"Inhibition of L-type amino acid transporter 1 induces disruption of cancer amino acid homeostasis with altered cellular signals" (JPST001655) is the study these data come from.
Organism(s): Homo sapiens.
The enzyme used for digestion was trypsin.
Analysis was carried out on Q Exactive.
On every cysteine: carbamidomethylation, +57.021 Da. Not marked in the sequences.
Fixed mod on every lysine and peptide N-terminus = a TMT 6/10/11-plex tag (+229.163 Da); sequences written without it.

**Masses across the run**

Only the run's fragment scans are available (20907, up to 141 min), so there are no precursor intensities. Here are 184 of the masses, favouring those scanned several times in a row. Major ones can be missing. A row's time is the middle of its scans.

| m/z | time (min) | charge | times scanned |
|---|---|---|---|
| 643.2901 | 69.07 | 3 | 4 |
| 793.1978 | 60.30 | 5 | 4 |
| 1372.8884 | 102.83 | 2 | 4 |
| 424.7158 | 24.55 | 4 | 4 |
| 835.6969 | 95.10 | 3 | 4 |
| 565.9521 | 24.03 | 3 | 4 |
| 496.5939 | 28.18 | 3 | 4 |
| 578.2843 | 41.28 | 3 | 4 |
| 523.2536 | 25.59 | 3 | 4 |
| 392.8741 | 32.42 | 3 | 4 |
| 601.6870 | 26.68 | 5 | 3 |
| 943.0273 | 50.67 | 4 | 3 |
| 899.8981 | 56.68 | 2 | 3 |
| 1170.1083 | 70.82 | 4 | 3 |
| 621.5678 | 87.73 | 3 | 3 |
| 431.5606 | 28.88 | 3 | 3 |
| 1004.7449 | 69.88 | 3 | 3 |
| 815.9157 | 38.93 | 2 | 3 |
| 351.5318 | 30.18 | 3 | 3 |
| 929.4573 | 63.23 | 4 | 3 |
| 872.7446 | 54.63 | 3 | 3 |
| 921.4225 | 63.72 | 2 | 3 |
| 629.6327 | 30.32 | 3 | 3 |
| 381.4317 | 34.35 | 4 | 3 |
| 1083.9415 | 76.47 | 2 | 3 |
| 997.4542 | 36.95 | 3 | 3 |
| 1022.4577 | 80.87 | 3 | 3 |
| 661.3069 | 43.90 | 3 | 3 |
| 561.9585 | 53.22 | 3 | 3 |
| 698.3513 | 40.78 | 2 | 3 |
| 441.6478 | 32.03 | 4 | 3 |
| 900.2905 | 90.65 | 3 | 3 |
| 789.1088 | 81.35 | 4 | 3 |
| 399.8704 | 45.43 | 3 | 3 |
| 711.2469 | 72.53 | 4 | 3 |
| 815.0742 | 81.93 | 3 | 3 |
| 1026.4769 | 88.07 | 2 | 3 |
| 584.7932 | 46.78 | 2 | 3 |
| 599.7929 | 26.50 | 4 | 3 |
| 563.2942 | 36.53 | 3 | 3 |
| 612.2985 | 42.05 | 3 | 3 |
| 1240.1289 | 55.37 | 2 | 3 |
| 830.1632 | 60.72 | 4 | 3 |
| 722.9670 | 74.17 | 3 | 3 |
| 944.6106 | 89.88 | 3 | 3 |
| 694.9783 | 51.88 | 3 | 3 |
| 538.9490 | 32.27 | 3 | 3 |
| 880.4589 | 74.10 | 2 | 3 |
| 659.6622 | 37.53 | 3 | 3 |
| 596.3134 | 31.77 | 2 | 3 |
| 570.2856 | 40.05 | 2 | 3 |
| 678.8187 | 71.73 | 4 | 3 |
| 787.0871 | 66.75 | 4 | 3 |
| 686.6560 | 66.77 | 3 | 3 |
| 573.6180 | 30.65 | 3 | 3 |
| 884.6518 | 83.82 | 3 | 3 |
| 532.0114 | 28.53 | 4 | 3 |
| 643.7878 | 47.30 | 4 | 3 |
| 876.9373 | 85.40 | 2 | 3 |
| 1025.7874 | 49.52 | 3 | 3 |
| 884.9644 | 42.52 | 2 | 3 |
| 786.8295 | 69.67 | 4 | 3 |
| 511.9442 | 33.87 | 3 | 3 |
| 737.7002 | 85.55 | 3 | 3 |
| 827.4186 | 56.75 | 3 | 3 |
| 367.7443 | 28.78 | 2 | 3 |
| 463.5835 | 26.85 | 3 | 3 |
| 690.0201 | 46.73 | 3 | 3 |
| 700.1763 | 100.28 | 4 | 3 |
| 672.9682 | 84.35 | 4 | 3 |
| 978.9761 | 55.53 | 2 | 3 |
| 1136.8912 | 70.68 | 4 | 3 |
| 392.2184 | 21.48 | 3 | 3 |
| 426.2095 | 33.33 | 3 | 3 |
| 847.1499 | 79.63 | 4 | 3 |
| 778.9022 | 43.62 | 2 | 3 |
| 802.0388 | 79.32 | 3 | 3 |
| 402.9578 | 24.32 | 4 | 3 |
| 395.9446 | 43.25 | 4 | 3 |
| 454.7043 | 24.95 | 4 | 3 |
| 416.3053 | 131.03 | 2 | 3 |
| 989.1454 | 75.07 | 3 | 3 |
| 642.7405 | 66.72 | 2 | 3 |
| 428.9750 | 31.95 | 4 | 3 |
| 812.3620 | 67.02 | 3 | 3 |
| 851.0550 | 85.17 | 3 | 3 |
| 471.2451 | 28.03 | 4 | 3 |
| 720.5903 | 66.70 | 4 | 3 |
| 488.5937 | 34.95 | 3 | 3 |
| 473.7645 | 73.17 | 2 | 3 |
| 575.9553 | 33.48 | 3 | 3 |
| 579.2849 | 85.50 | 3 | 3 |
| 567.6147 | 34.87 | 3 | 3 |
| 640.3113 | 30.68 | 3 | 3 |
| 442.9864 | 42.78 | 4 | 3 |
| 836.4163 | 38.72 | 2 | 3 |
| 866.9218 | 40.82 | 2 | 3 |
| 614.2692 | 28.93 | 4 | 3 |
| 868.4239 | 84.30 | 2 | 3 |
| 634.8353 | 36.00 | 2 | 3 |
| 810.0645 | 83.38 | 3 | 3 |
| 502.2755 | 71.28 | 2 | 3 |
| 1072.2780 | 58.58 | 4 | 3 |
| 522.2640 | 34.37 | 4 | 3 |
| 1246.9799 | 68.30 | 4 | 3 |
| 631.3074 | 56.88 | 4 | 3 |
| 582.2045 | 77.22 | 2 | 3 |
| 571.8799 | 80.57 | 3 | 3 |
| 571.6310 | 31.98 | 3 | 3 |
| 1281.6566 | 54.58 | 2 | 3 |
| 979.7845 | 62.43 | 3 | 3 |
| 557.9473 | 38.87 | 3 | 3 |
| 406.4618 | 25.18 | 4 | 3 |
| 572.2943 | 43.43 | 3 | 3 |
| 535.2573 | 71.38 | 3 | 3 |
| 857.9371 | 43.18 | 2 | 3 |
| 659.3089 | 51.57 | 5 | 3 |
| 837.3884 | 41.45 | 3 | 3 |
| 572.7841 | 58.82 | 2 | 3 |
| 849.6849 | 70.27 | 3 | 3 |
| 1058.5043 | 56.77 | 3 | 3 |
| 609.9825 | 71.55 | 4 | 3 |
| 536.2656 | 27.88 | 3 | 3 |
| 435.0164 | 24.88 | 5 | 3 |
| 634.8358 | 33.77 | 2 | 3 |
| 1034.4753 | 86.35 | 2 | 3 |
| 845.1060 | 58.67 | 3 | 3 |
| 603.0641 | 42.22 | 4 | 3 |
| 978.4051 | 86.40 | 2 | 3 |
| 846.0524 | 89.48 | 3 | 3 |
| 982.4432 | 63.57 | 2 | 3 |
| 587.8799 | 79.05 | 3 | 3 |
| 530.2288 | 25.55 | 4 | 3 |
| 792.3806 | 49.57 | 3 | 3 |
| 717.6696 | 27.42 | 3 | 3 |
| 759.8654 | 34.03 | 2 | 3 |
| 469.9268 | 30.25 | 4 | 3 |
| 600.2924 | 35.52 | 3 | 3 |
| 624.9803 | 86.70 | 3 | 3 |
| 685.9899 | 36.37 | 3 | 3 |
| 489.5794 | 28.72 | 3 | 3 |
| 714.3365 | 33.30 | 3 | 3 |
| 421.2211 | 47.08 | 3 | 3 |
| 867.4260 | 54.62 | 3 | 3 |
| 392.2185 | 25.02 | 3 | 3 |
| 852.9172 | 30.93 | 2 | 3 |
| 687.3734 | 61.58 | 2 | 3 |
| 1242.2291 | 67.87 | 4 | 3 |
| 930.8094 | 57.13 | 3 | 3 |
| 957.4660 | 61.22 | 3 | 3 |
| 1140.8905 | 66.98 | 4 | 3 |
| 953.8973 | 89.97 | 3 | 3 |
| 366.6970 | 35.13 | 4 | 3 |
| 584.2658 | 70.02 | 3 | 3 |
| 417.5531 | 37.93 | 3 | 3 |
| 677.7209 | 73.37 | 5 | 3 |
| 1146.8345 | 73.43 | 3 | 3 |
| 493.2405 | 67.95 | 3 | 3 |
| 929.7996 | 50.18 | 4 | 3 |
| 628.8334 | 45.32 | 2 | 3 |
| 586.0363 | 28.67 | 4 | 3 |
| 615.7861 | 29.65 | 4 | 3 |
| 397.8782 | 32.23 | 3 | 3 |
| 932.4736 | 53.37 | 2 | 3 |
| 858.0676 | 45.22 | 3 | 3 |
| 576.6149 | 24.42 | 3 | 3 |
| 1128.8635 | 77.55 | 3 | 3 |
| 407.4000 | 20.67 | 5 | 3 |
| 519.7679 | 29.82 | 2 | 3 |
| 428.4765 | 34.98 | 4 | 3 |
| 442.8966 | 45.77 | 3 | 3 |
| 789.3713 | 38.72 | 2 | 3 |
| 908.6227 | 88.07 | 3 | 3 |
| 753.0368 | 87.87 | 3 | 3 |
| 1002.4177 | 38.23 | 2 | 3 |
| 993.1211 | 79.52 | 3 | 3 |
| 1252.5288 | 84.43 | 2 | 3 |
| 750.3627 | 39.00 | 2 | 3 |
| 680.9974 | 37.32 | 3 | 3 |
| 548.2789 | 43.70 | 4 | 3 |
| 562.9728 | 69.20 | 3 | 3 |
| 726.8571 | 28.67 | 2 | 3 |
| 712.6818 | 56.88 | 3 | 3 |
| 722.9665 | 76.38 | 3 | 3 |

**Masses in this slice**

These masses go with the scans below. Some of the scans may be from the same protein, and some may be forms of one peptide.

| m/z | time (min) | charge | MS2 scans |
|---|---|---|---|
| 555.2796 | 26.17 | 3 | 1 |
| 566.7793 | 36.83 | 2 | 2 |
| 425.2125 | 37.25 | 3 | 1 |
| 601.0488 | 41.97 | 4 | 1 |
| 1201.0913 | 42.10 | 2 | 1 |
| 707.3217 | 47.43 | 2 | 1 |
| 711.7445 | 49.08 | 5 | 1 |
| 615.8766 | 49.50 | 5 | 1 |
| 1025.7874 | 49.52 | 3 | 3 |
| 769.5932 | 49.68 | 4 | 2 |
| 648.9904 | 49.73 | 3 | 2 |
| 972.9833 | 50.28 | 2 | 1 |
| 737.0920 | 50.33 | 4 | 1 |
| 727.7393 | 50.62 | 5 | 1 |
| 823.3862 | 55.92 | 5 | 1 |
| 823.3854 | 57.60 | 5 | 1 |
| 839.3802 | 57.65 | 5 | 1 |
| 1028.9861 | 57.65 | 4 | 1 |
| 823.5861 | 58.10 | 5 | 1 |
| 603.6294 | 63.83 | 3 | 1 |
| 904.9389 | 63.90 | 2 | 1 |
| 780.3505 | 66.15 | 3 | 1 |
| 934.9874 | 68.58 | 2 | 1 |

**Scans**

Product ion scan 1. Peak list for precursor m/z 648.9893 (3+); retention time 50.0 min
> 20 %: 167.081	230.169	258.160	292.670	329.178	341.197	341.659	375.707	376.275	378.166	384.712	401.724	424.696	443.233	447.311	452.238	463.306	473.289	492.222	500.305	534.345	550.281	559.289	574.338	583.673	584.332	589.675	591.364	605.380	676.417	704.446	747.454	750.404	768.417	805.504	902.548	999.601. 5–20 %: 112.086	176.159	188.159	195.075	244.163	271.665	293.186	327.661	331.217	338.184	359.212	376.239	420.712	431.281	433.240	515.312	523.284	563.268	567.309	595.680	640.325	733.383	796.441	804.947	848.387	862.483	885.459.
Peptide: ERS(ph)PS(ph)PPTIQSK
Posterior probability: 99%
Source protein: Genetic suppressor element 1 (GSE1, Q14687)
Marked peaks: y1 = 376.275; y2 = 463.306; y3 = 591.364; y4 = 704.446; y6 = 902.548; y7 = 999.601; y7²⁺ = 500.305; b1 = 359.212; b2 = 515.312; b2²⁺ = 258.160; b3²⁺ = 341.659; y3-NH3 = 574.338; b3-H3PO4 = 584.332; b3-H3PO4²⁺ = 292.670; b4-H3PO4²⁺ = 341.197; b5-H3PO4 = 848.387; b5-H3PO4²⁺ = 424.696; a1 = 331.217; internal-IQS = 329.178; Imm-R-NH3 = 112.086; tag ion = 230.169

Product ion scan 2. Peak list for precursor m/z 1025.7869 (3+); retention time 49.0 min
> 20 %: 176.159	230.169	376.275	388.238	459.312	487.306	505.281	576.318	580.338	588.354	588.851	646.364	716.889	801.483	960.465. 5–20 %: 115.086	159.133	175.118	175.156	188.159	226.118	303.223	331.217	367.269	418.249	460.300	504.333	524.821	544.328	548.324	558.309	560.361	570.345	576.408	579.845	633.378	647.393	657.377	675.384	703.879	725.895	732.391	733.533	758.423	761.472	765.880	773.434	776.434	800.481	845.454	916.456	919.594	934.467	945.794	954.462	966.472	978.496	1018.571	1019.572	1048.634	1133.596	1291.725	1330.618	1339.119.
Peptide: TGVTSTS(ph)DS(ph)EEEGDDQEGEKK
Posterior probability: 95%
Source protein: PC4 and SFRS1-interacting protein (PSIP1, O75475)
Marked peaks: y1 = 376.275; y2 = 733.533; y2²⁺ = 367.269; y4 = 919.594; y4²⁺ = 460.300; y5 = 1048.634; y5²⁺ = 524.821; y6²⁺ = 588.851; y7 = 1291.725; y7²⁺ = 646.364; y8²⁺ = 703.879; y9²⁺ = 732.391; b1 = 331.217; b2 = 388.238; b3 = 487.306; b4 = 588.354; b5 = 675.384; b6 = 776.434; y6-H2O²⁺ = 579.845; y6-NH3²⁺ = 580.338; b4-H2O = 570.345; b5-H2O = 657.377; b6-H2O = 758.423; b7-H3PO4 = 845.454; a1 = 303.223; a3 = 459.312; a4 = 560.361; a5 = 647.393; internal-GEK = 544.328; tag ion = 230.169

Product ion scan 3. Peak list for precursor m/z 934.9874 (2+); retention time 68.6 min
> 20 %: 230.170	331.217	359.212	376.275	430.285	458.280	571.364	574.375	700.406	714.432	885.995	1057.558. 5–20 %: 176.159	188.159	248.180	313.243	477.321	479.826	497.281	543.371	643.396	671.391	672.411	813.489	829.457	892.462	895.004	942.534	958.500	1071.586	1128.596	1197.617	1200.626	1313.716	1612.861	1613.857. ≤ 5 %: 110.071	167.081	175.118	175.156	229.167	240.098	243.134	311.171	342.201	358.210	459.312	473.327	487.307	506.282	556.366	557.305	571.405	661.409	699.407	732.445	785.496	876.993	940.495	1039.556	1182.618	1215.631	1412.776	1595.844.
Peptide: EVIEIEDAS(ph)PTK
Posterior probability: 99%
Source protein: Transcriptional regulator ATRX (ATRX, P46100)
Marked peaks: y1 = 376.275; y2 = 477.321; y3 = 574.375; b1 = 359.212; b2 = 458.280; b3 = 571.364; b4 = 700.406; b5 = 813.489; b6 = 942.534; b7 = 1057.558; b8 = 1128.596; y2-H2O = 459.312; y3-H2O = 556.366; y4-H3PO4 = 643.396; y5-H3PO4 = 714.432; y6-H3PO4 = 829.457; y7-H3PO4 = 958.500; y8-H3PO4 = 1071.586; y9-H3PO4 = 1200.626; y10-H3PO4 = 1313.716; y11-H3PO4 = 1412.776; b7-H2O = 1039.556; b9-H3PO4 = 1197.617; a1 = 331.217; a2 = 430.285; a3 = 543.371; a4 = 672.411; a5 = 785.496; precursor-H3PO4²⁺ = 885.995; internal-IE = 243.134; internal-VIE = 342.201; tag ion = 230.170

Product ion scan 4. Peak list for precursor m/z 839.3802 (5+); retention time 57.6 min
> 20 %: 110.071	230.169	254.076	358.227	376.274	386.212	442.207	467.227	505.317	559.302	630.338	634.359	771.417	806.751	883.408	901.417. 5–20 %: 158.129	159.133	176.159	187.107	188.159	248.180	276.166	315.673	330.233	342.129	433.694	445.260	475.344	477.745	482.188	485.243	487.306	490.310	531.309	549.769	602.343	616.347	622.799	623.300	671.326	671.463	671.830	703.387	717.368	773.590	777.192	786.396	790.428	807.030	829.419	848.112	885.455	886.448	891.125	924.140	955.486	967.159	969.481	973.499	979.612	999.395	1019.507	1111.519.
Peptide: QSNASS(ph)DVEVEEKETS(ph)VSKEDT(ph)DHEEK
Posterior probability: 45%
Not ruled out: QSNASS(ph)DVEVEEKET(ph)SVSKEDT(ph)DHEEK (prob. 35%); QSNASS(ph)DVEVEEKETSVS(ph)KEDT(ph)DHEEK (prob. 10%)
Source protein: PC4 and SFRS1-interacting protein (PSIP1, O75475)
Marked peaks (top candidate): y1 = 376.274; y2 = 505.317; y3 = 634.359; y4 = 771.417; y4²⁺ = 386.212; y5 = 886.448; b1 = 358.227; b2 = 445.260; b3 = 559.302; b4 = 630.338; b5 = 717.368; b7 = 999.395; y2-H2O = 487.306; y3-H2O = 616.347; y6-H3PO4 = 969.481; y6-H3PO4²⁺ = 485.243; y10-H3PO4²⁺ = 829.419; b6-H3PO4 = 786.396; b7-H3PO4 = 901.417; a1 = 330.233; a3 = 531.309; a4 = 602.343; internal-VS = 187.107; Imm-H = 110.071; tag ion = 230.169

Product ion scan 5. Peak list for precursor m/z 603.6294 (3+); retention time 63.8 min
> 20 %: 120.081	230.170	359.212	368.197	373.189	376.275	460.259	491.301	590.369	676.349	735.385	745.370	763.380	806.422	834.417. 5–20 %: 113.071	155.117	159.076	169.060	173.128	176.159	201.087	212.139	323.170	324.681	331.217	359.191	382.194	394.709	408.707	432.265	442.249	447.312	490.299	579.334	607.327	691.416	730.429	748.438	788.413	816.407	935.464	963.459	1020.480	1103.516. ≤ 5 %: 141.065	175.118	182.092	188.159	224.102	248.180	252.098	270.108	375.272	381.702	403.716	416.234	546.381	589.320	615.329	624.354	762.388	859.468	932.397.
Peptide: ETFS(ph)SAEGTVDK
Posterior probability: 75%
Not ruled out: ETFSS(ph)AEGTVDK (prob. 25%)
Source protein: Transcriptional regulator ATRX (ATRX, P46100)
Marked peaks (top candidate): y1 = 376.275; y2 = 491.301; y3 = 590.369; y4 = 691.416; y5 = 748.438; b1 = 359.212; b2 = 460.259; b3 = 607.327; b6 = 932.397; y5-H2O = 730.429; y6-H2O = 859.468; b2-H2O = 442.249; b3-H2O = 589.320; b4-H3PO4 = 676.349; b5-H3PO4 = 763.380; b6-H3PO4 = 834.417; b7-H3PO4 = 963.459; b8-H3PO4 = 1020.480; a1 = 331.217; a2 = 432.265; a3 = 579.334; internal-SA-H2O = 141.065; internal-SA = 159.076; internal-AE = 201.087; Imm-F = 120.081; tag ion = 230.170

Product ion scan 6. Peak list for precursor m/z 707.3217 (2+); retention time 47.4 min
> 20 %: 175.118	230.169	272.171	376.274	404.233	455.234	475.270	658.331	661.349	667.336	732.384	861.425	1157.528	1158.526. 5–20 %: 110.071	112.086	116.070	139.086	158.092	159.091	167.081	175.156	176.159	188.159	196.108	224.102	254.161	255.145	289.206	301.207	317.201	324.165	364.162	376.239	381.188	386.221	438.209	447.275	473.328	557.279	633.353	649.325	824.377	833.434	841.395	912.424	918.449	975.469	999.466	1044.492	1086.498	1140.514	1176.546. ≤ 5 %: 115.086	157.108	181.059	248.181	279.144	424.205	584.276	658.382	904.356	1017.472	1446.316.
Peptide: SSAWAEGGS(ph)PR
Posterior probability: 99%
Source protein: Junction-mediating and -regulatory protein (JMY, Q8N9B5)
Marked peaks: y1 = 175.118; y2 = 272.171; b1 = 317.201; b2 = 404.233; b3 = 475.270; b4 = 661.349; b5 = 732.384; b6 = 861.425; b7 = 918.449; b8 = 975.469; y1-H2O = 157.108; y1-NH3 = 158.092; y2-H2O = 254.161; y2-NH3 = 255.145; y5-H3PO4 = 455.234; y6-H3PO4 = 584.276; y8-H3PO4 = 841.395; y9-H3PO4 = 912.424; y10-H3PO4 = 999.466; b2-H2O = 386.221; b9-H3PO4 = 1044.492; a1 = 289.206; a2 = 376.239; a3 = 447.275; a4 = 633.353; a6 = 833.434; precursor-H3PO4²⁺ = 658.331; Imm-R-NH3 = 112.086; Imm-W = 159.091; tag ion = 230.169

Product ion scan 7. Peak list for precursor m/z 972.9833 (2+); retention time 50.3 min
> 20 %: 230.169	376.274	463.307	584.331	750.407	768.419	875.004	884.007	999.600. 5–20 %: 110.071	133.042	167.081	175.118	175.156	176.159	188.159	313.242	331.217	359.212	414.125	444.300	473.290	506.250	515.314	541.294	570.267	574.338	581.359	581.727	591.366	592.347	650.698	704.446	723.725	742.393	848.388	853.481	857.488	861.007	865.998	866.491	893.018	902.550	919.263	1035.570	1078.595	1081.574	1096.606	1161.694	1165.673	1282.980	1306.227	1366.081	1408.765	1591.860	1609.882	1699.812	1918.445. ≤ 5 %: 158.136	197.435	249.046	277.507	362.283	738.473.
Same neutral mass as scan 1, in a different charge state and at about the same time. Recurring here: that scan's b1, b2, y1, y2, y3, y4, y6 and y7.
Peptide: ERS(ph)PS(ph)PPTIQSK
Posterior probability: 99%
Source protein: Genetic suppressor element 1 (GSE1, Q14687)
Marked peaks: y1 = 376.274; y2 = 463.307; y3 = 591.366; y4 = 704.446; y6 = 902.550; y7 = 999.600; b1 = 359.212; b2 = 515.314; y3-NH3 = 574.338; y9-H3PO4 = 1165.673; b3-H3PO4 = 584.331; b5-H3PO4 = 848.388; a1 = 331.217; tag ion = 230.169

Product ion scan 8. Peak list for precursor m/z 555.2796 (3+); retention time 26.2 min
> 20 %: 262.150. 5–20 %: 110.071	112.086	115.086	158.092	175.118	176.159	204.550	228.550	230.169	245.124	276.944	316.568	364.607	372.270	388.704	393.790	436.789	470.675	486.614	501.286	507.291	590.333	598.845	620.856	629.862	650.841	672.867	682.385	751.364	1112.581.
Peptide: KRETS(ph)M(ox)DSR
Posterior probability: 40%
Not ruled out: KRET(ph)SM(ox)DSR (prob. 25%)
Source protein: PC4 and SFRS1-interacting protein (PSIP1, O75475), if the peptide is right
Marked peaks (top candidate): y1 = 175.118; y2 = 262.150; b2²⁺ = 372.270; b3²⁺ = 436.789; y1-NH3 = 158.092; y2-NH3 = 245.124; Imm-R-NH3 = 112.086; tag ion = 230.169

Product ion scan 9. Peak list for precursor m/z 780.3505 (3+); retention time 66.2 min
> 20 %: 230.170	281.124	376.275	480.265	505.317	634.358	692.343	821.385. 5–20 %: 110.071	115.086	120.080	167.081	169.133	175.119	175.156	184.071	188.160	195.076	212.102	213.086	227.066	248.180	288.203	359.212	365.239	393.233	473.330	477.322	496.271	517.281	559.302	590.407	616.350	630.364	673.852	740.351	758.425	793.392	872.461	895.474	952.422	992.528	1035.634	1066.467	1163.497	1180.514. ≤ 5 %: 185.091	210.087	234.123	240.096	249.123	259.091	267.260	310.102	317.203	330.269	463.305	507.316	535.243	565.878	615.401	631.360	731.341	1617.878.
Peptide: YSPDEMNNS(ph)PNFEEK
Posterior probability: 99%
Source protein: Genetic suppressor element 1 (GSE1, Q14687)
Marked peaks: y1 = 376.275; y2 = 505.317; y3 = 634.358; y5 = 895.474; y6 = 992.528; b1 = 393.233; b2 = 480.265; b4 = 692.343; b5 = 821.385; b6 = 952.422; b7 = 1066.467; b8 = 1180.514; y3-H2O = 616.350; b3-H2O = 559.302; a1 = 365.239; a5 = 793.392; internal-SP-H2O = 167.081; internal-SP = 185.091; internal-PN = 212.102; internal-PD = 213.086; internal-EE = 259.091; Imm-F = 120.080; tag ion = 230.170

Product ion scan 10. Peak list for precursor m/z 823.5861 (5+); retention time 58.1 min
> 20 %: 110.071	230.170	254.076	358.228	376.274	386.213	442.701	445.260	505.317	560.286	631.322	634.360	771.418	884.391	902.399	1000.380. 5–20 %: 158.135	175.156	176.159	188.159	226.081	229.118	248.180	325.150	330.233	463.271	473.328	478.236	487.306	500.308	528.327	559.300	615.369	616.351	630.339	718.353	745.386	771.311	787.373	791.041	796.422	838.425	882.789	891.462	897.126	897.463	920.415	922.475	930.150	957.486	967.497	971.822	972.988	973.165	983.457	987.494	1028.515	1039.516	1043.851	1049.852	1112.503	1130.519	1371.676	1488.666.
Peptide: QSN(deam)AS(ph)S(ph)DVEVEEKETSVSKEDTDHEEK
Posterior probability: 40%
Not ruled out: QSNASSDVEVEEKET(ph)S(ph)VSKEDTDHEEK with an M+1 precursor (prob. 20%); QSNAS(ph)SDVEVEEKETS(ph)VSKEDTDHEEK with an M+1 precursor (prob. 5%)
Source protein: PC4 and SFRS1-interacting protein (PSIP1, O75475), if the peptide is right
Marked peaks (top candidate): y1 = 376.274; y2 = 505.317; y3 = 634.360; y4 = 771.418; y4²⁺ = 386.213; y6 = 987.494; y10²⁺ = 838.425; b1 = 358.228; b2 = 445.260; b3 = 560.286; b4 = 631.322; y2-H2O = 487.306; y3-H2O = 616.351; y12-H2O²⁺ = 922.475; y13-H2O²⁺ = 972.988; a1 = 330.233; internal-VE = 229.118; internal-EEKE = 745.386; Imm-H = 110.071; tag ion = 230.170

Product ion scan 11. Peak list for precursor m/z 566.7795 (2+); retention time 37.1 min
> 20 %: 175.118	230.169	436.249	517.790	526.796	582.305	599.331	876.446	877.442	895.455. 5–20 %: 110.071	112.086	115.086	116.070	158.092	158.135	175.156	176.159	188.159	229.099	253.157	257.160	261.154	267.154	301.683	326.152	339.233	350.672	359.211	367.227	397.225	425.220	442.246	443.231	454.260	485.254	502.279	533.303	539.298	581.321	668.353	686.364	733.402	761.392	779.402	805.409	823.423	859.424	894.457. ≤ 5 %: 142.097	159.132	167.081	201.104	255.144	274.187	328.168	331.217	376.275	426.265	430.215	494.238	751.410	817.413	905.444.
Peptide: HS(ph)PPMVR
Posterior probability: 99%
Source protein: Phosphoribosyl pyrophosphate synthase-associated protein 2 (PRPSAP2, O60256)
Marked peaks: y1 = 175.118; y2 = 274.187; y4 = 502.279; y5 = 599.331; b1 = 367.227; y1-NH3 = 158.092; y2-NH3 = 257.160; y4-NH3 = 485.254; y5-NH3 = 582.305; y6-H3PO4 = 668.353; b2-H3PO4 = 436.249; b3-H3PO4 = 533.303; b5-H3PO4 = 761.392; a1 = 339.233; precursor-H3PO4²⁺ = 517.790; internal-PM-CO = 201.104; internal-PM = 229.099; internal-PPM = 326.152; internal-PMV = 328.168; internal-PPMV = 425.220; Imm-H = 110.071; Imm-R-NH3 = 112.086; tag ion = 230.169

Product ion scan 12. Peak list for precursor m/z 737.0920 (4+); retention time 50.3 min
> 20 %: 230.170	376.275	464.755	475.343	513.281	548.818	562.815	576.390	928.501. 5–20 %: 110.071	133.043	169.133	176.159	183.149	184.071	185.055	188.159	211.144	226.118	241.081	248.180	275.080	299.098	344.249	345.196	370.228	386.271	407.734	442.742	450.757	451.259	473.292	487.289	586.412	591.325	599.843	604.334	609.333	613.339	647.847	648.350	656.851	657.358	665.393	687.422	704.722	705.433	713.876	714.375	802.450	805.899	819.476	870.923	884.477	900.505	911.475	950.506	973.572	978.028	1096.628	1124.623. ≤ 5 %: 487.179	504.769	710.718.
Peptide: RPTETNPVTSNS(ph)DEECNETVK
Posterior probability: 75%
Not ruled out: RPTETNPVTS(ph)NSDEECNETVK (prob. 15%); RPTETNPVT(ph)SNSDEECNETVK (prob. 10%)
Source protein: Transcriptional regulator ATRX (ATRX, P46100)
Marked peaks (top candidate): y1 = 376.275; y2 = 475.343; y3 = 576.390; y4 = 705.433; y5 = 819.476; b1 = 386.271; b5²⁺ = 407.734; b6 = 928.501; b6²⁺ = 464.755; b7²⁺ = 513.281; b8 = 1124.623; b8²⁺ = 562.815; b9²⁺ = 613.339; b10²⁺ = 656.851; b11²⁺ = 713.876; y4-H2O = 687.422; y5-NH3 = 802.450; b6-NH3 = 911.475; b7-NH3²⁺ = 504.769; b9-H2O²⁺ = 604.334; b10-H2O²⁺ = 647.847; b13-H3PO4²⁺ = 805.899; a6 = 900.505; a8 = 1096.628; internal-CN = 275.080; Imm-C(cam) = 133.043; tag ion = 230.170; b10-H2O²⁺ 13C = 648.350; b10²⁺ 13C = 657.358; b11²⁺ 13C = 714.375

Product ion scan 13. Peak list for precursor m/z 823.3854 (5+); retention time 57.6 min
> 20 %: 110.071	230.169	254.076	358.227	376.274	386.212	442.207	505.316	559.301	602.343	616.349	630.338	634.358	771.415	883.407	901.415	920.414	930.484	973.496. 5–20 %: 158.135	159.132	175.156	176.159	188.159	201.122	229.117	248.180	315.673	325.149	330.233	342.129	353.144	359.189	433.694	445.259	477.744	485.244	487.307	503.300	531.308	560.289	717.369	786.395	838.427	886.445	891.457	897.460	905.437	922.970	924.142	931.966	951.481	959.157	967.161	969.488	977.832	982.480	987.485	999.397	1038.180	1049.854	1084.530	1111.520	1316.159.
Peptide: QSNASS(ph)DVEVEEKETS(ph)VSKEDTDHEEK
Posterior probability: 40%
Not ruled out: QSNASS(ph)DVEVEEKET(ph)SVSKEDTDHEEK (prob. 40%); QSNASS(ph)DVEVEEKETSVS(ph)KEDTDHEEK (prob. 5%)
Source protein: PC4 and SFRS1-interacting protein (PSIP1, O75475)
Marked peaks (top candidate): y1 = 376.274; y2 = 505.316; y3 = 634.358; y4 = 771.415; y4²⁺ = 386.212; y5 = 886.445; y6 = 987.485; y10²⁺ = 838.427; b1 = 358.227; b2 = 445.259; b3 = 559.301; b4 = 630.338; b5 = 717.369; b7 = 999.397; y2-H2O = 487.307; y3-H2O = 616.349; y6-H2O = 969.488; y6-H2O²⁺ = 485.244; b6-H3PO4 = 786.395; b7-H3PO4 = 901.415; a1 = 330.233; a3 = 531.308; a4 = 602.343; internal-VE-CO = 201.122; internal-VE = 229.117; Imm-H = 110.071; tag ion = 230.169

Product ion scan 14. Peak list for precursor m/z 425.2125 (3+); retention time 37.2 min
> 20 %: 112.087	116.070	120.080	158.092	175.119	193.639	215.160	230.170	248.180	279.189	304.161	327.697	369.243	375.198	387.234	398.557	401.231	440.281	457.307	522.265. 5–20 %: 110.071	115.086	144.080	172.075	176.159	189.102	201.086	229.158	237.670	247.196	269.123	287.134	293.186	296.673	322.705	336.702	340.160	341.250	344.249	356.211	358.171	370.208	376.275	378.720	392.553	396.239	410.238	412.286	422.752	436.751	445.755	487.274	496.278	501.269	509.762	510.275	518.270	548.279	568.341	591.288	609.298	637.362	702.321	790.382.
Peptide: RAQS(ph)FAER
Posterior probability: 99%
Source protein: Phosphoribosyl pyrophosphate synthase-associated protein 2 (PRPSAP2, O60256)
Marked peaks: y1 = 175.119; y2 = 304.161; y3 = 375.198; y4 = 522.265; b1²⁺ = 193.639; b2 = 457.307; b2²⁺ = 229.158; b3²⁺ = 293.186; y1-NH3 = 158.092; y2-NH3 = 287.134; y3-NH3 = 358.171; y5-H3PO4 = 591.288; y7-H3PO4 = 790.382; b2-NH3 = 440.281; b3-NH3 = 568.341; b4-H3PO4²⁺ = 327.697; b5-H3PO4²⁺ = 401.231; b6-H3PO4²⁺ = 436.751; b7-H3PO4²⁺ = 501.269; precursor-H3PO4³⁺ = 392.553; internal-AE = 201.086; Imm-R-NH3 = 112.087; Imm-F = 120.080; tag ion = 230.170

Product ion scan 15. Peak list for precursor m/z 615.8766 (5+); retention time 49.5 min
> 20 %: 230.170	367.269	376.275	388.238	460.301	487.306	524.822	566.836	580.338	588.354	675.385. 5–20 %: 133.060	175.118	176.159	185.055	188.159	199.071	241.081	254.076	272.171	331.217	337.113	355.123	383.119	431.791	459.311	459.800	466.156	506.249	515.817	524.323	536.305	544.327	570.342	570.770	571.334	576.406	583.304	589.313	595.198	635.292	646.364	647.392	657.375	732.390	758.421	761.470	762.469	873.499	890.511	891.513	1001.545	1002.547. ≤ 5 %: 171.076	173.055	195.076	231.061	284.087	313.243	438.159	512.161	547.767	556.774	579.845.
Peptide: TGVTSTS(ph)DS(ph)EEEGDDQEGEKK
Posterior probability: 45%
Not ruled out: TGVTST(ph)SDS(ph)EEEGDDQEGEKK (prob. 25%); TGVTST(ph)S(ph)DSEEEGDDQEGEKK (prob. 20%)
Source protein: PC4 and SFRS1-interacting protein (PSIP1, O75475)
Marked peaks (top candidate): y1 = 376.275; y2²⁺ = 367.269; y3²⁺ = 431.791; y4²⁺ = 460.301; y5²⁺ = 524.822; y7²⁺ = 646.364; y9²⁺ = 732.390; b1 = 331.217; b2 = 388.238; b3 = 487.306; b4 = 588.354; b5 = 675.385; y5-H2O²⁺ = 515.817; y6-H2O²⁺ = 579.845; y6-NH3²⁺ = 580.338; b4-H2O = 570.342; b5-H2O = 657.375; b6-H2O = 758.421; a3 = 459.311; a5 = 647.392; internal-GD = 173.055; internal-DD = 231.061; internal-GEK = 544.327; tag ion = 230.170

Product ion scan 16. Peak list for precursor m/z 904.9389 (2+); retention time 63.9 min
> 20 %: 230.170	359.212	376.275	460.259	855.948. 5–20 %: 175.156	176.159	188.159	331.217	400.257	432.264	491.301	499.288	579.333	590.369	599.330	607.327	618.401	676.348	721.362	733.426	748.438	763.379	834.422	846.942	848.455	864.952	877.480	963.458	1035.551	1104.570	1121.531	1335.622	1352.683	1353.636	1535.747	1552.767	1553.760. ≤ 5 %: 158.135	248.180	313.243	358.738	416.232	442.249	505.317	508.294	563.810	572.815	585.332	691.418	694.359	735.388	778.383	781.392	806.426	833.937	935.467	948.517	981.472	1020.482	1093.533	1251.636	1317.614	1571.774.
Peptide: ETFSS(ph)AEGTVDK
Posterior probability: 60%
Not ruled out: ETFS(ph)SAEGTVDK (prob. 40%)
Source protein: Transcriptional regulator ATRX (ATRX, P46100)
Marked peaks (top candidate): y1 = 376.275; y2 = 491.301; y3 = 590.369; y4 = 691.418; y5 = 748.438; y6 = 877.480; y7 = 948.517; b1 = 359.212; b2 = 460.259; b3 = 607.327; b4 = 694.359; y9-H3PO4 = 1104.570; y10-H3PO4 = 1251.636; y11-H3PO4 = 1352.683; b2-H2O = 442.249; b4-H2O = 676.348; b5-H3PO4 = 763.379; b6-H3PO4 = 834.422; b7-H3PO4 = 963.458; b8-H3PO4 = 1020.482; b9-H3PO4 = 1121.531; b11-H3PO4 = 1335.622; a1 = 331.217; a2 = 432.264; a3 = 579.333; precursor-H3PO4²⁺ = 855.948; tag ion = 230.170

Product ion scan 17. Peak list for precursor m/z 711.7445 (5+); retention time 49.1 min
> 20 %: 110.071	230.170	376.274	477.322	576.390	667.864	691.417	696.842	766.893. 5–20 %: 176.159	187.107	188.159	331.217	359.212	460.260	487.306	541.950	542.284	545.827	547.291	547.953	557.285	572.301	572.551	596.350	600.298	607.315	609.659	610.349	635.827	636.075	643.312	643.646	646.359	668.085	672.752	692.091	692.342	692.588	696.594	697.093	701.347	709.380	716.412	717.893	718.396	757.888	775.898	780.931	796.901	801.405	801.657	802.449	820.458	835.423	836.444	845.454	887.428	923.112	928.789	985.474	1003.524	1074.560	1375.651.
Peptide: ETSVSKEDT(ph)DHEEKAS(ph)NEDVTK
Posterior probability: 99%
Source protein: PC4 and SFRS1-interacting protein (PSIP1, O75475)
Marked peaks: y1 = 376.274; y2 = 477.322; y3 = 576.390; y4 = 691.417; y5 = 820.458; b1 = 359.212; b2 = 460.260; b3 = 547.291; b4 = 646.359; b6²⁺ = 545.827; b7²⁺ = 610.349; b8²⁺ = 667.864; y5-H2O = 802.449; y7-H3PO4 = 1003.524; y8-H3PO4 = 1074.560; y9-H3PO4²⁺ = 716.412; y10-H3PO4²⁺ = 780.931; y11-H3PO4²⁺ = 845.454; b9-H3PO4²⁺ = 709.380; b10-H3PO4²⁺ = 766.893; b11-H3PO4²⁺ = 835.423; a1 = 331.217; internal-SV = 187.107; internal-KE = 487.306; Imm-H = 110.071; tag ion = 230.170

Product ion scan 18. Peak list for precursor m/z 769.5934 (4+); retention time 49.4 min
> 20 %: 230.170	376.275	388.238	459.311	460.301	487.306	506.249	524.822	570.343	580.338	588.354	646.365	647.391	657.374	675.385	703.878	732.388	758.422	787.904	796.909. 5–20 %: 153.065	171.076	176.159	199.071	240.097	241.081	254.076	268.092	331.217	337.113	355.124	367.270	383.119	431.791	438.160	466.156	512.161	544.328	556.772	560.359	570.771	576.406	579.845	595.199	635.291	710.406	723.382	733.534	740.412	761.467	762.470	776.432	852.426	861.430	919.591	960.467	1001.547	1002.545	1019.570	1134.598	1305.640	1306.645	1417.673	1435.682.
Same neutral mass as scan 2, at another charge and at about the same time. The peaks in common include scan 2's y2, y2²⁺, y4, y4²⁺, y5²⁺, y7²⁺, y8²⁺ and y9²⁺.
Peptide: TGVTSTS(ph)DS(ph)EEEGDDQEGEKK
Posterior probability: 95%
Source protein: PC4 and SFRS1-interacting protein (PSIP1, O75475)
Marked peaks: y1 = 376.275; y2 = 733.534; y2²⁺ = 367.270; y3²⁺ = 431.791; y4 = 919.591; y4²⁺ = 460.301; y5²⁺ = 524.822; y7²⁺ = 646.365; y8²⁺ = 703.878; y9²⁺ = 732.388; y10²⁺ = 796.909; y11²⁺ = 861.430; b1 = 331.217; b2 = 388.238; b3 = 487.306; b4 = 588.354; b5 = 675.385; b6 = 776.432; y6-H2O²⁺ = 579.845; y6-NH3²⁺ = 580.338; y9-H2O²⁺ = 723.382; y10-H2O²⁺ = 787.904; y11-H2O²⁺ = 852.426; b4-H2O = 570.343; b5-H2O = 657.374; b6-H2O = 758.422; a3 = 459.311; a4 = 560.359; a5 = 647.391; internal-GEK = 544.328; tag ion = 230.170

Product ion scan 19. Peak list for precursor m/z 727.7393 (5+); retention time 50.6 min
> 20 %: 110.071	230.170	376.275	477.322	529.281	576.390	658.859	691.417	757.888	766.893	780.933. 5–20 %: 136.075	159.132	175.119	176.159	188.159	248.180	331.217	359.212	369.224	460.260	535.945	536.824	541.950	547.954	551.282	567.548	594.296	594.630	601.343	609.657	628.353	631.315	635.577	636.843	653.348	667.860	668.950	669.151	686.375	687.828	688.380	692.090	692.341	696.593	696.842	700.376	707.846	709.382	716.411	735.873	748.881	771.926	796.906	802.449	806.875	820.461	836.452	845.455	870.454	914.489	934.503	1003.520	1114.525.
Relative to scan 17, the neutral mass is about 79.97 Da heavier. Recurring here: scan 17's b1, b2, y1, y2, y3, y4 and y5. Moved by the same mass, divided by the ion's charge: that scan's b8²⁺ to 707.846.
Peptide: ETS(ph)VSKEDT(ph)DHEEKAS(ph)NEDVTK
Posterior probability: 80%
Not ruled out: ETSVS(ph)KEDT(ph)DHEEKAS(ph)NEDVTK (prob. 15%)
Source protein: PC4 and SFRS1-interacting protein (PSIP1, O75475)
Marked peaks (top candidate): y1 = 376.275; y2 = 477.322; y3 = 576.390; y4 = 691.417; y5 = 820.461; y6 = 934.503; b1 = 359.212; b2 = 460.260; b8²⁺ = 707.846; y5-H2O = 802.449; y7-H3PO4 = 1003.520; y9-H3PO4²⁺ = 716.411; y10-H3PO4²⁺ = 780.933; y11-H3PO4²⁺ = 845.455; b3-H3PO4 = 529.281; b4-H3PO4 = 628.353; b6-H3PO4²⁺ = 536.824; b7-H3PO4²⁺ = 601.343; b8-H3PO4²⁺ = 658.859; b10-H3PO4²⁺ = 806.875; a1 = 331.217; Imm-H = 110.071; tag ion = 230.170

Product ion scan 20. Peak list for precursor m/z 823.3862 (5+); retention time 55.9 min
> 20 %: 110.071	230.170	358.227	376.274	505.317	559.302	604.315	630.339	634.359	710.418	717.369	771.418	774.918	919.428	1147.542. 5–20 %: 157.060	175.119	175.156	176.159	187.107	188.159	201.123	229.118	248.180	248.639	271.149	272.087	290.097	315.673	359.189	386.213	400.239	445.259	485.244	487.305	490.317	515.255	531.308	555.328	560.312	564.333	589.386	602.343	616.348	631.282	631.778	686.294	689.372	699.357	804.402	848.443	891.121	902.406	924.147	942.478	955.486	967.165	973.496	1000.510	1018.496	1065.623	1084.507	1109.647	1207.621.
Peptide: QSNASSDVEVEEKETS(ph)VSKEDT(ph)DHEEK
Posterior probability: 30%
Not ruled out: QSNASSDVEVEEKETSVS(ph)KEDT(ph)DHEEK (prob. 30%); QSNASSDVEVEEKET(ph)SVSKEDT(ph)DHEEK (prob. 20%)
Source protein: PC4 and SFRS1-interacting protein (PSIP1, O75475), if the peptide is right
Marked peaks (top candidate): y1 = 376.274; y2 = 505.317; y3 = 634.359; y4 = 771.418; y4²⁺ = 386.213; b1 = 358.227; b2 = 445.259; b3 = 559.302; b4 = 630.339; b5 = 717.369; b6 = 804.402; b7 = 919.428; b8 = 1018.496; b9 = 1147.542; y2-H2O = 487.305; y3-H2O = 616.348; y6-H3PO4²⁺ = 485.244; y7-H3PO4 = 1084.507; b5-H2O = 699.357; b7-NH3 = 902.406; a3 = 531.308; a4 = 602.343; a5 = 689.372; internal-VS = 187.107; internal-VE-CO = 201.123; internal-VE = 229.118; internal-SSD-H2O = 272.087; internal-SSD = 290.097; Imm-H = 110.071; tag ion = 230.170

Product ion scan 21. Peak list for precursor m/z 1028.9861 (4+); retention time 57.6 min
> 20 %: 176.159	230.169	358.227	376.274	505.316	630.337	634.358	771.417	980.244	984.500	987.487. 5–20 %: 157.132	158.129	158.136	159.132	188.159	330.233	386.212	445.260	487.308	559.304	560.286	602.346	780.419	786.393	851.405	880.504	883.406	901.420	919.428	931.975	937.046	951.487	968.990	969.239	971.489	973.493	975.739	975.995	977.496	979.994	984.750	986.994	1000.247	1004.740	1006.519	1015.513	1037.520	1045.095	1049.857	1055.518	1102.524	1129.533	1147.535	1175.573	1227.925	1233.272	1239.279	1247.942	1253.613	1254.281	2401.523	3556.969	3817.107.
Peptide: QSNASSDVEVEEKET(ph)S(ph)VSKEDTDHEEK
Posterior probability: 35%
Not ruled out: QSNASSDVEVEEKET(ph)SVS(ph)KEDTDHEEK (prob. 30%); QSNASSDVEVEEKETS(ph)VS(ph)KEDTDHEEK (prob. 5%); QSNASS(ph)DVEVEEKETS(ph)VSKEDTDHEEK (prob. 5%)
Source protein: PC4 and SFRS1-interacting protein (PSIP1, O75475), if the peptide is right
Marked peaks (top candidate): y1 = 376.274; y2 = 505.316; y3 = 634.358; y4 = 771.417; y4²⁺ = 386.212; y6 = 987.487; y7 = 1102.524; b1 = 358.227; b2 = 445.260; b3 = 559.304; b4 = 630.337; b7 = 919.428; b9 = 1147.535; y2-H2O = 487.308; b6-H2O = 786.393; b7-H2O = 901.420; b9-H2O = 1129.533; b14-H2O²⁺ = 986.994; b15-H3PO4²⁺ = 1037.520; a1 = 330.233; a4 = 602.346; tag ion = 230.169

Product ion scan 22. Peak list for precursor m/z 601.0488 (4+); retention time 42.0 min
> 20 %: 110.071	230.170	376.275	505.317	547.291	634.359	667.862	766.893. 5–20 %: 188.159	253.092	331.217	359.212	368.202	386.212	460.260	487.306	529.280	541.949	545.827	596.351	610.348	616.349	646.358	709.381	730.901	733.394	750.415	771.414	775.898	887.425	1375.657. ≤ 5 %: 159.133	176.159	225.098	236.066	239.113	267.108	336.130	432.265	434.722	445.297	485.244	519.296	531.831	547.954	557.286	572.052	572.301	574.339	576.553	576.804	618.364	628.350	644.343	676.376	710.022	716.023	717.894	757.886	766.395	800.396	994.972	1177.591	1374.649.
Compared with scan 17, the neutral mass is about 1153.52 Da lighter. Shared peaks include that scan's b1, b2, b3, b4, b6²⁺, b7²⁺, b8²⁺ and y1.
Peptide: ETSVSKEDT(ph)DHEEK
Posterior probability: 99%
Source protein: PC4 and SFRS1-interacting protein (PSIP1, O75475)
Marked peaks: y1 = 376.275; y2 = 505.317; y3 = 634.359; y4 = 771.414; y4²⁺ = 386.212; b1 = 359.212; b2 = 460.260; b3 = 547.291; b4 = 646.358; b5 = 733.394; b6²⁺ = 545.827; b7²⁺ = 610.348; b8²⁺ = 667.862; y2-H2O = 487.306; y3-H2O = 616.349; y5-H2O²⁺ = 434.722; y6-H3PO4²⁺ = 485.244; b3-H2O = 529.280; b4-H2O = 628.350; b9-H3PO4²⁺ = 709.381; b10-H3PO4²⁺ = 766.893; a1 = 331.217; a2 = 432.265; a3 = 519.296; a4 = 618.364; precursor-H3PO4⁴⁺ = 576.553; internal-DH-CO = 225.098; internal-HE-CO = 239.113; internal-DH = 253.092; internal-HE = 267.108; internal-SK = 445.297; internal-SKE = 574.339; Imm-H = 110.071; tag ion = 230.170; precursor-H3PO4⁴⁺ 13C = 576.804

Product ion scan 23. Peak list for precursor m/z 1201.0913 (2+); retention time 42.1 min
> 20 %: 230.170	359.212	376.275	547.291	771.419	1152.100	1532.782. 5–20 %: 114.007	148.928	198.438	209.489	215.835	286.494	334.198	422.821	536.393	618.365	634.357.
Same neutral mass as scan 22, at another charge and at about the same time. A modification may sit on another residue here, which would move the fragments between the two sites. The peaks in common include scan 22's b1, b3, y1, y3 and y4.
Peptide: ETSVS(ph)KEDTDHEEK
Posterior probability: 55%
Not ruled out: ETSVSKEDT(ph)DHEEK (prob. 30%)
Source protein: PC4 and SFRS1-interacting protein (PSIP1, O75475), if the peptide is right
Marked peaks (top candidate): y1 = 376.275; y3 = 634.357; y4 = 771.419; b1 = 359.212; b3 = 547.291; b10-H3PO4 = 1532.782; precursor-H3PO4²⁺ = 1152.100; tag ion = 230.170

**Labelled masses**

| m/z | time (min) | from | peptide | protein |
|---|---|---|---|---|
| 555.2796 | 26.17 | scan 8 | KRETS(ph)M(ox)DSR (only a guess) | PSIP1, if the peptide is right |
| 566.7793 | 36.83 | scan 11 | HS(ph)PPMVR | PRPSAP2 |
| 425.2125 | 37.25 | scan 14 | RAQS(ph)FAER | PRPSAP2 |
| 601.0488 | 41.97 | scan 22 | ETSVSKEDT(ph)DHEEK | PSIP1 |
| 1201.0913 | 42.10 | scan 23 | ETSVS(ph)KEDTDHEEK (uncertain) | PSIP1, if the peptide is right |
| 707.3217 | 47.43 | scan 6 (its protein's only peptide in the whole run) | SSAWAEGGS(ph)PR | JMY (rests on one peptide) |
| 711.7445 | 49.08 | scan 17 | ETSVSKEDT(ph)DHEEKAS(ph)NEDVTK | PSIP1 |
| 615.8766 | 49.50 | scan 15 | TGVTSTS(ph)DS(ph)EEEGDDQEGEKK (site uncertain) | PSIP1 |
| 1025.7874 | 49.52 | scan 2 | TGVTSTS(ph)DS(ph)EEEGDDQEGEKK | PSIP1 |
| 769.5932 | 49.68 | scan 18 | TGVTSTS(ph)DS(ph)EEEGDDQEGEKK | PSIP1 |
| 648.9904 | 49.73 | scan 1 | ERS(ph)PS(ph)PPTIQSK | GSE1 |
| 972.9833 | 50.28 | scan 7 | ERS(ph)PS(ph)PPTIQSK | GSE1 |
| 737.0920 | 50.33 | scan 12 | RPTETNPVTSNS(ph)DEECNETVK (site uncertain) | ATRX |
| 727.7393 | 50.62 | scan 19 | ETS(ph)VSKEDT(ph)DHEEKAS(ph)NEDVTK (site uncertain) | PSIP1 |
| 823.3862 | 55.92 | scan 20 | QSNASSDVEVEEKETS(ph)VSKEDT(ph)DHEEK (only a guess) | PSIP1, if the peptide is right |
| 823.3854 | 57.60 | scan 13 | QSNASS(ph)DVEVEEKETS(ph)VSKEDTDHEEK (site uncertain) | PSIP1 |
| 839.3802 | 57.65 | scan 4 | QSNASS(ph)DVEVEEKETS(ph)VSKEDT(ph)DHEEK (site uncertain) | PSIP1 |
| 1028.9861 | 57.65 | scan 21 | QSNASSDVEVEEKET(ph)S(ph)VSKEDTDHEEK (only a guess) | PSIP1, if the peptide is right |
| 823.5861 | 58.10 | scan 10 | QSN(deam)AS(ph)S(ph)DVEVEEKETSVSKEDTDHEEK (only a guess) | PSIP1, if the peptide is right |
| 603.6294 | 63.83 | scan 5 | ETFS(ph)SAEGTVDK (site uncertain) | ATRX |
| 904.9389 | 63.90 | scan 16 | ETFSS(ph)AEGTVDK (site uncertain) | ATRX |
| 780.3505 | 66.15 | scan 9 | YSPDEMNNS(ph)PNFEEK | GSE1 |
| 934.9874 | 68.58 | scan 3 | EVIEIEDAS(ph)PTK | ATRX |

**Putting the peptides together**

- Scans 1, 7 and 9: 2 peptides of Genetic suppressor element 1 (GSE1, Q14687). These scans cover residues 824-835 and 849-863 of its 1217 residues.
- Scans 2, 4, 13, 15, 17, 18, 19 and 22: 4 peptides of PC4 and SFRS1-interacting protein (PSIP1, O75475). These scans cover residues 101-135 and 267-287 of its 530 residues. Scans 8, 10, 20, 21 and 23 may belong here too.
- Scans 3, 5, 12 and 16: 3 peptides of Transcriptional regulator ATRX (ATRX, P46100). These scans cover residues 666-686, 886-897 and 1519-1530 of its 2492 residues.
- Scans 11 and 14: 2 peptides of Phosphoribosyl pyrophosphate synthase-associated protein 2 (PRPSAP2, O60256). These scans cover residues 195-202 and 226-232 of its 369 residues.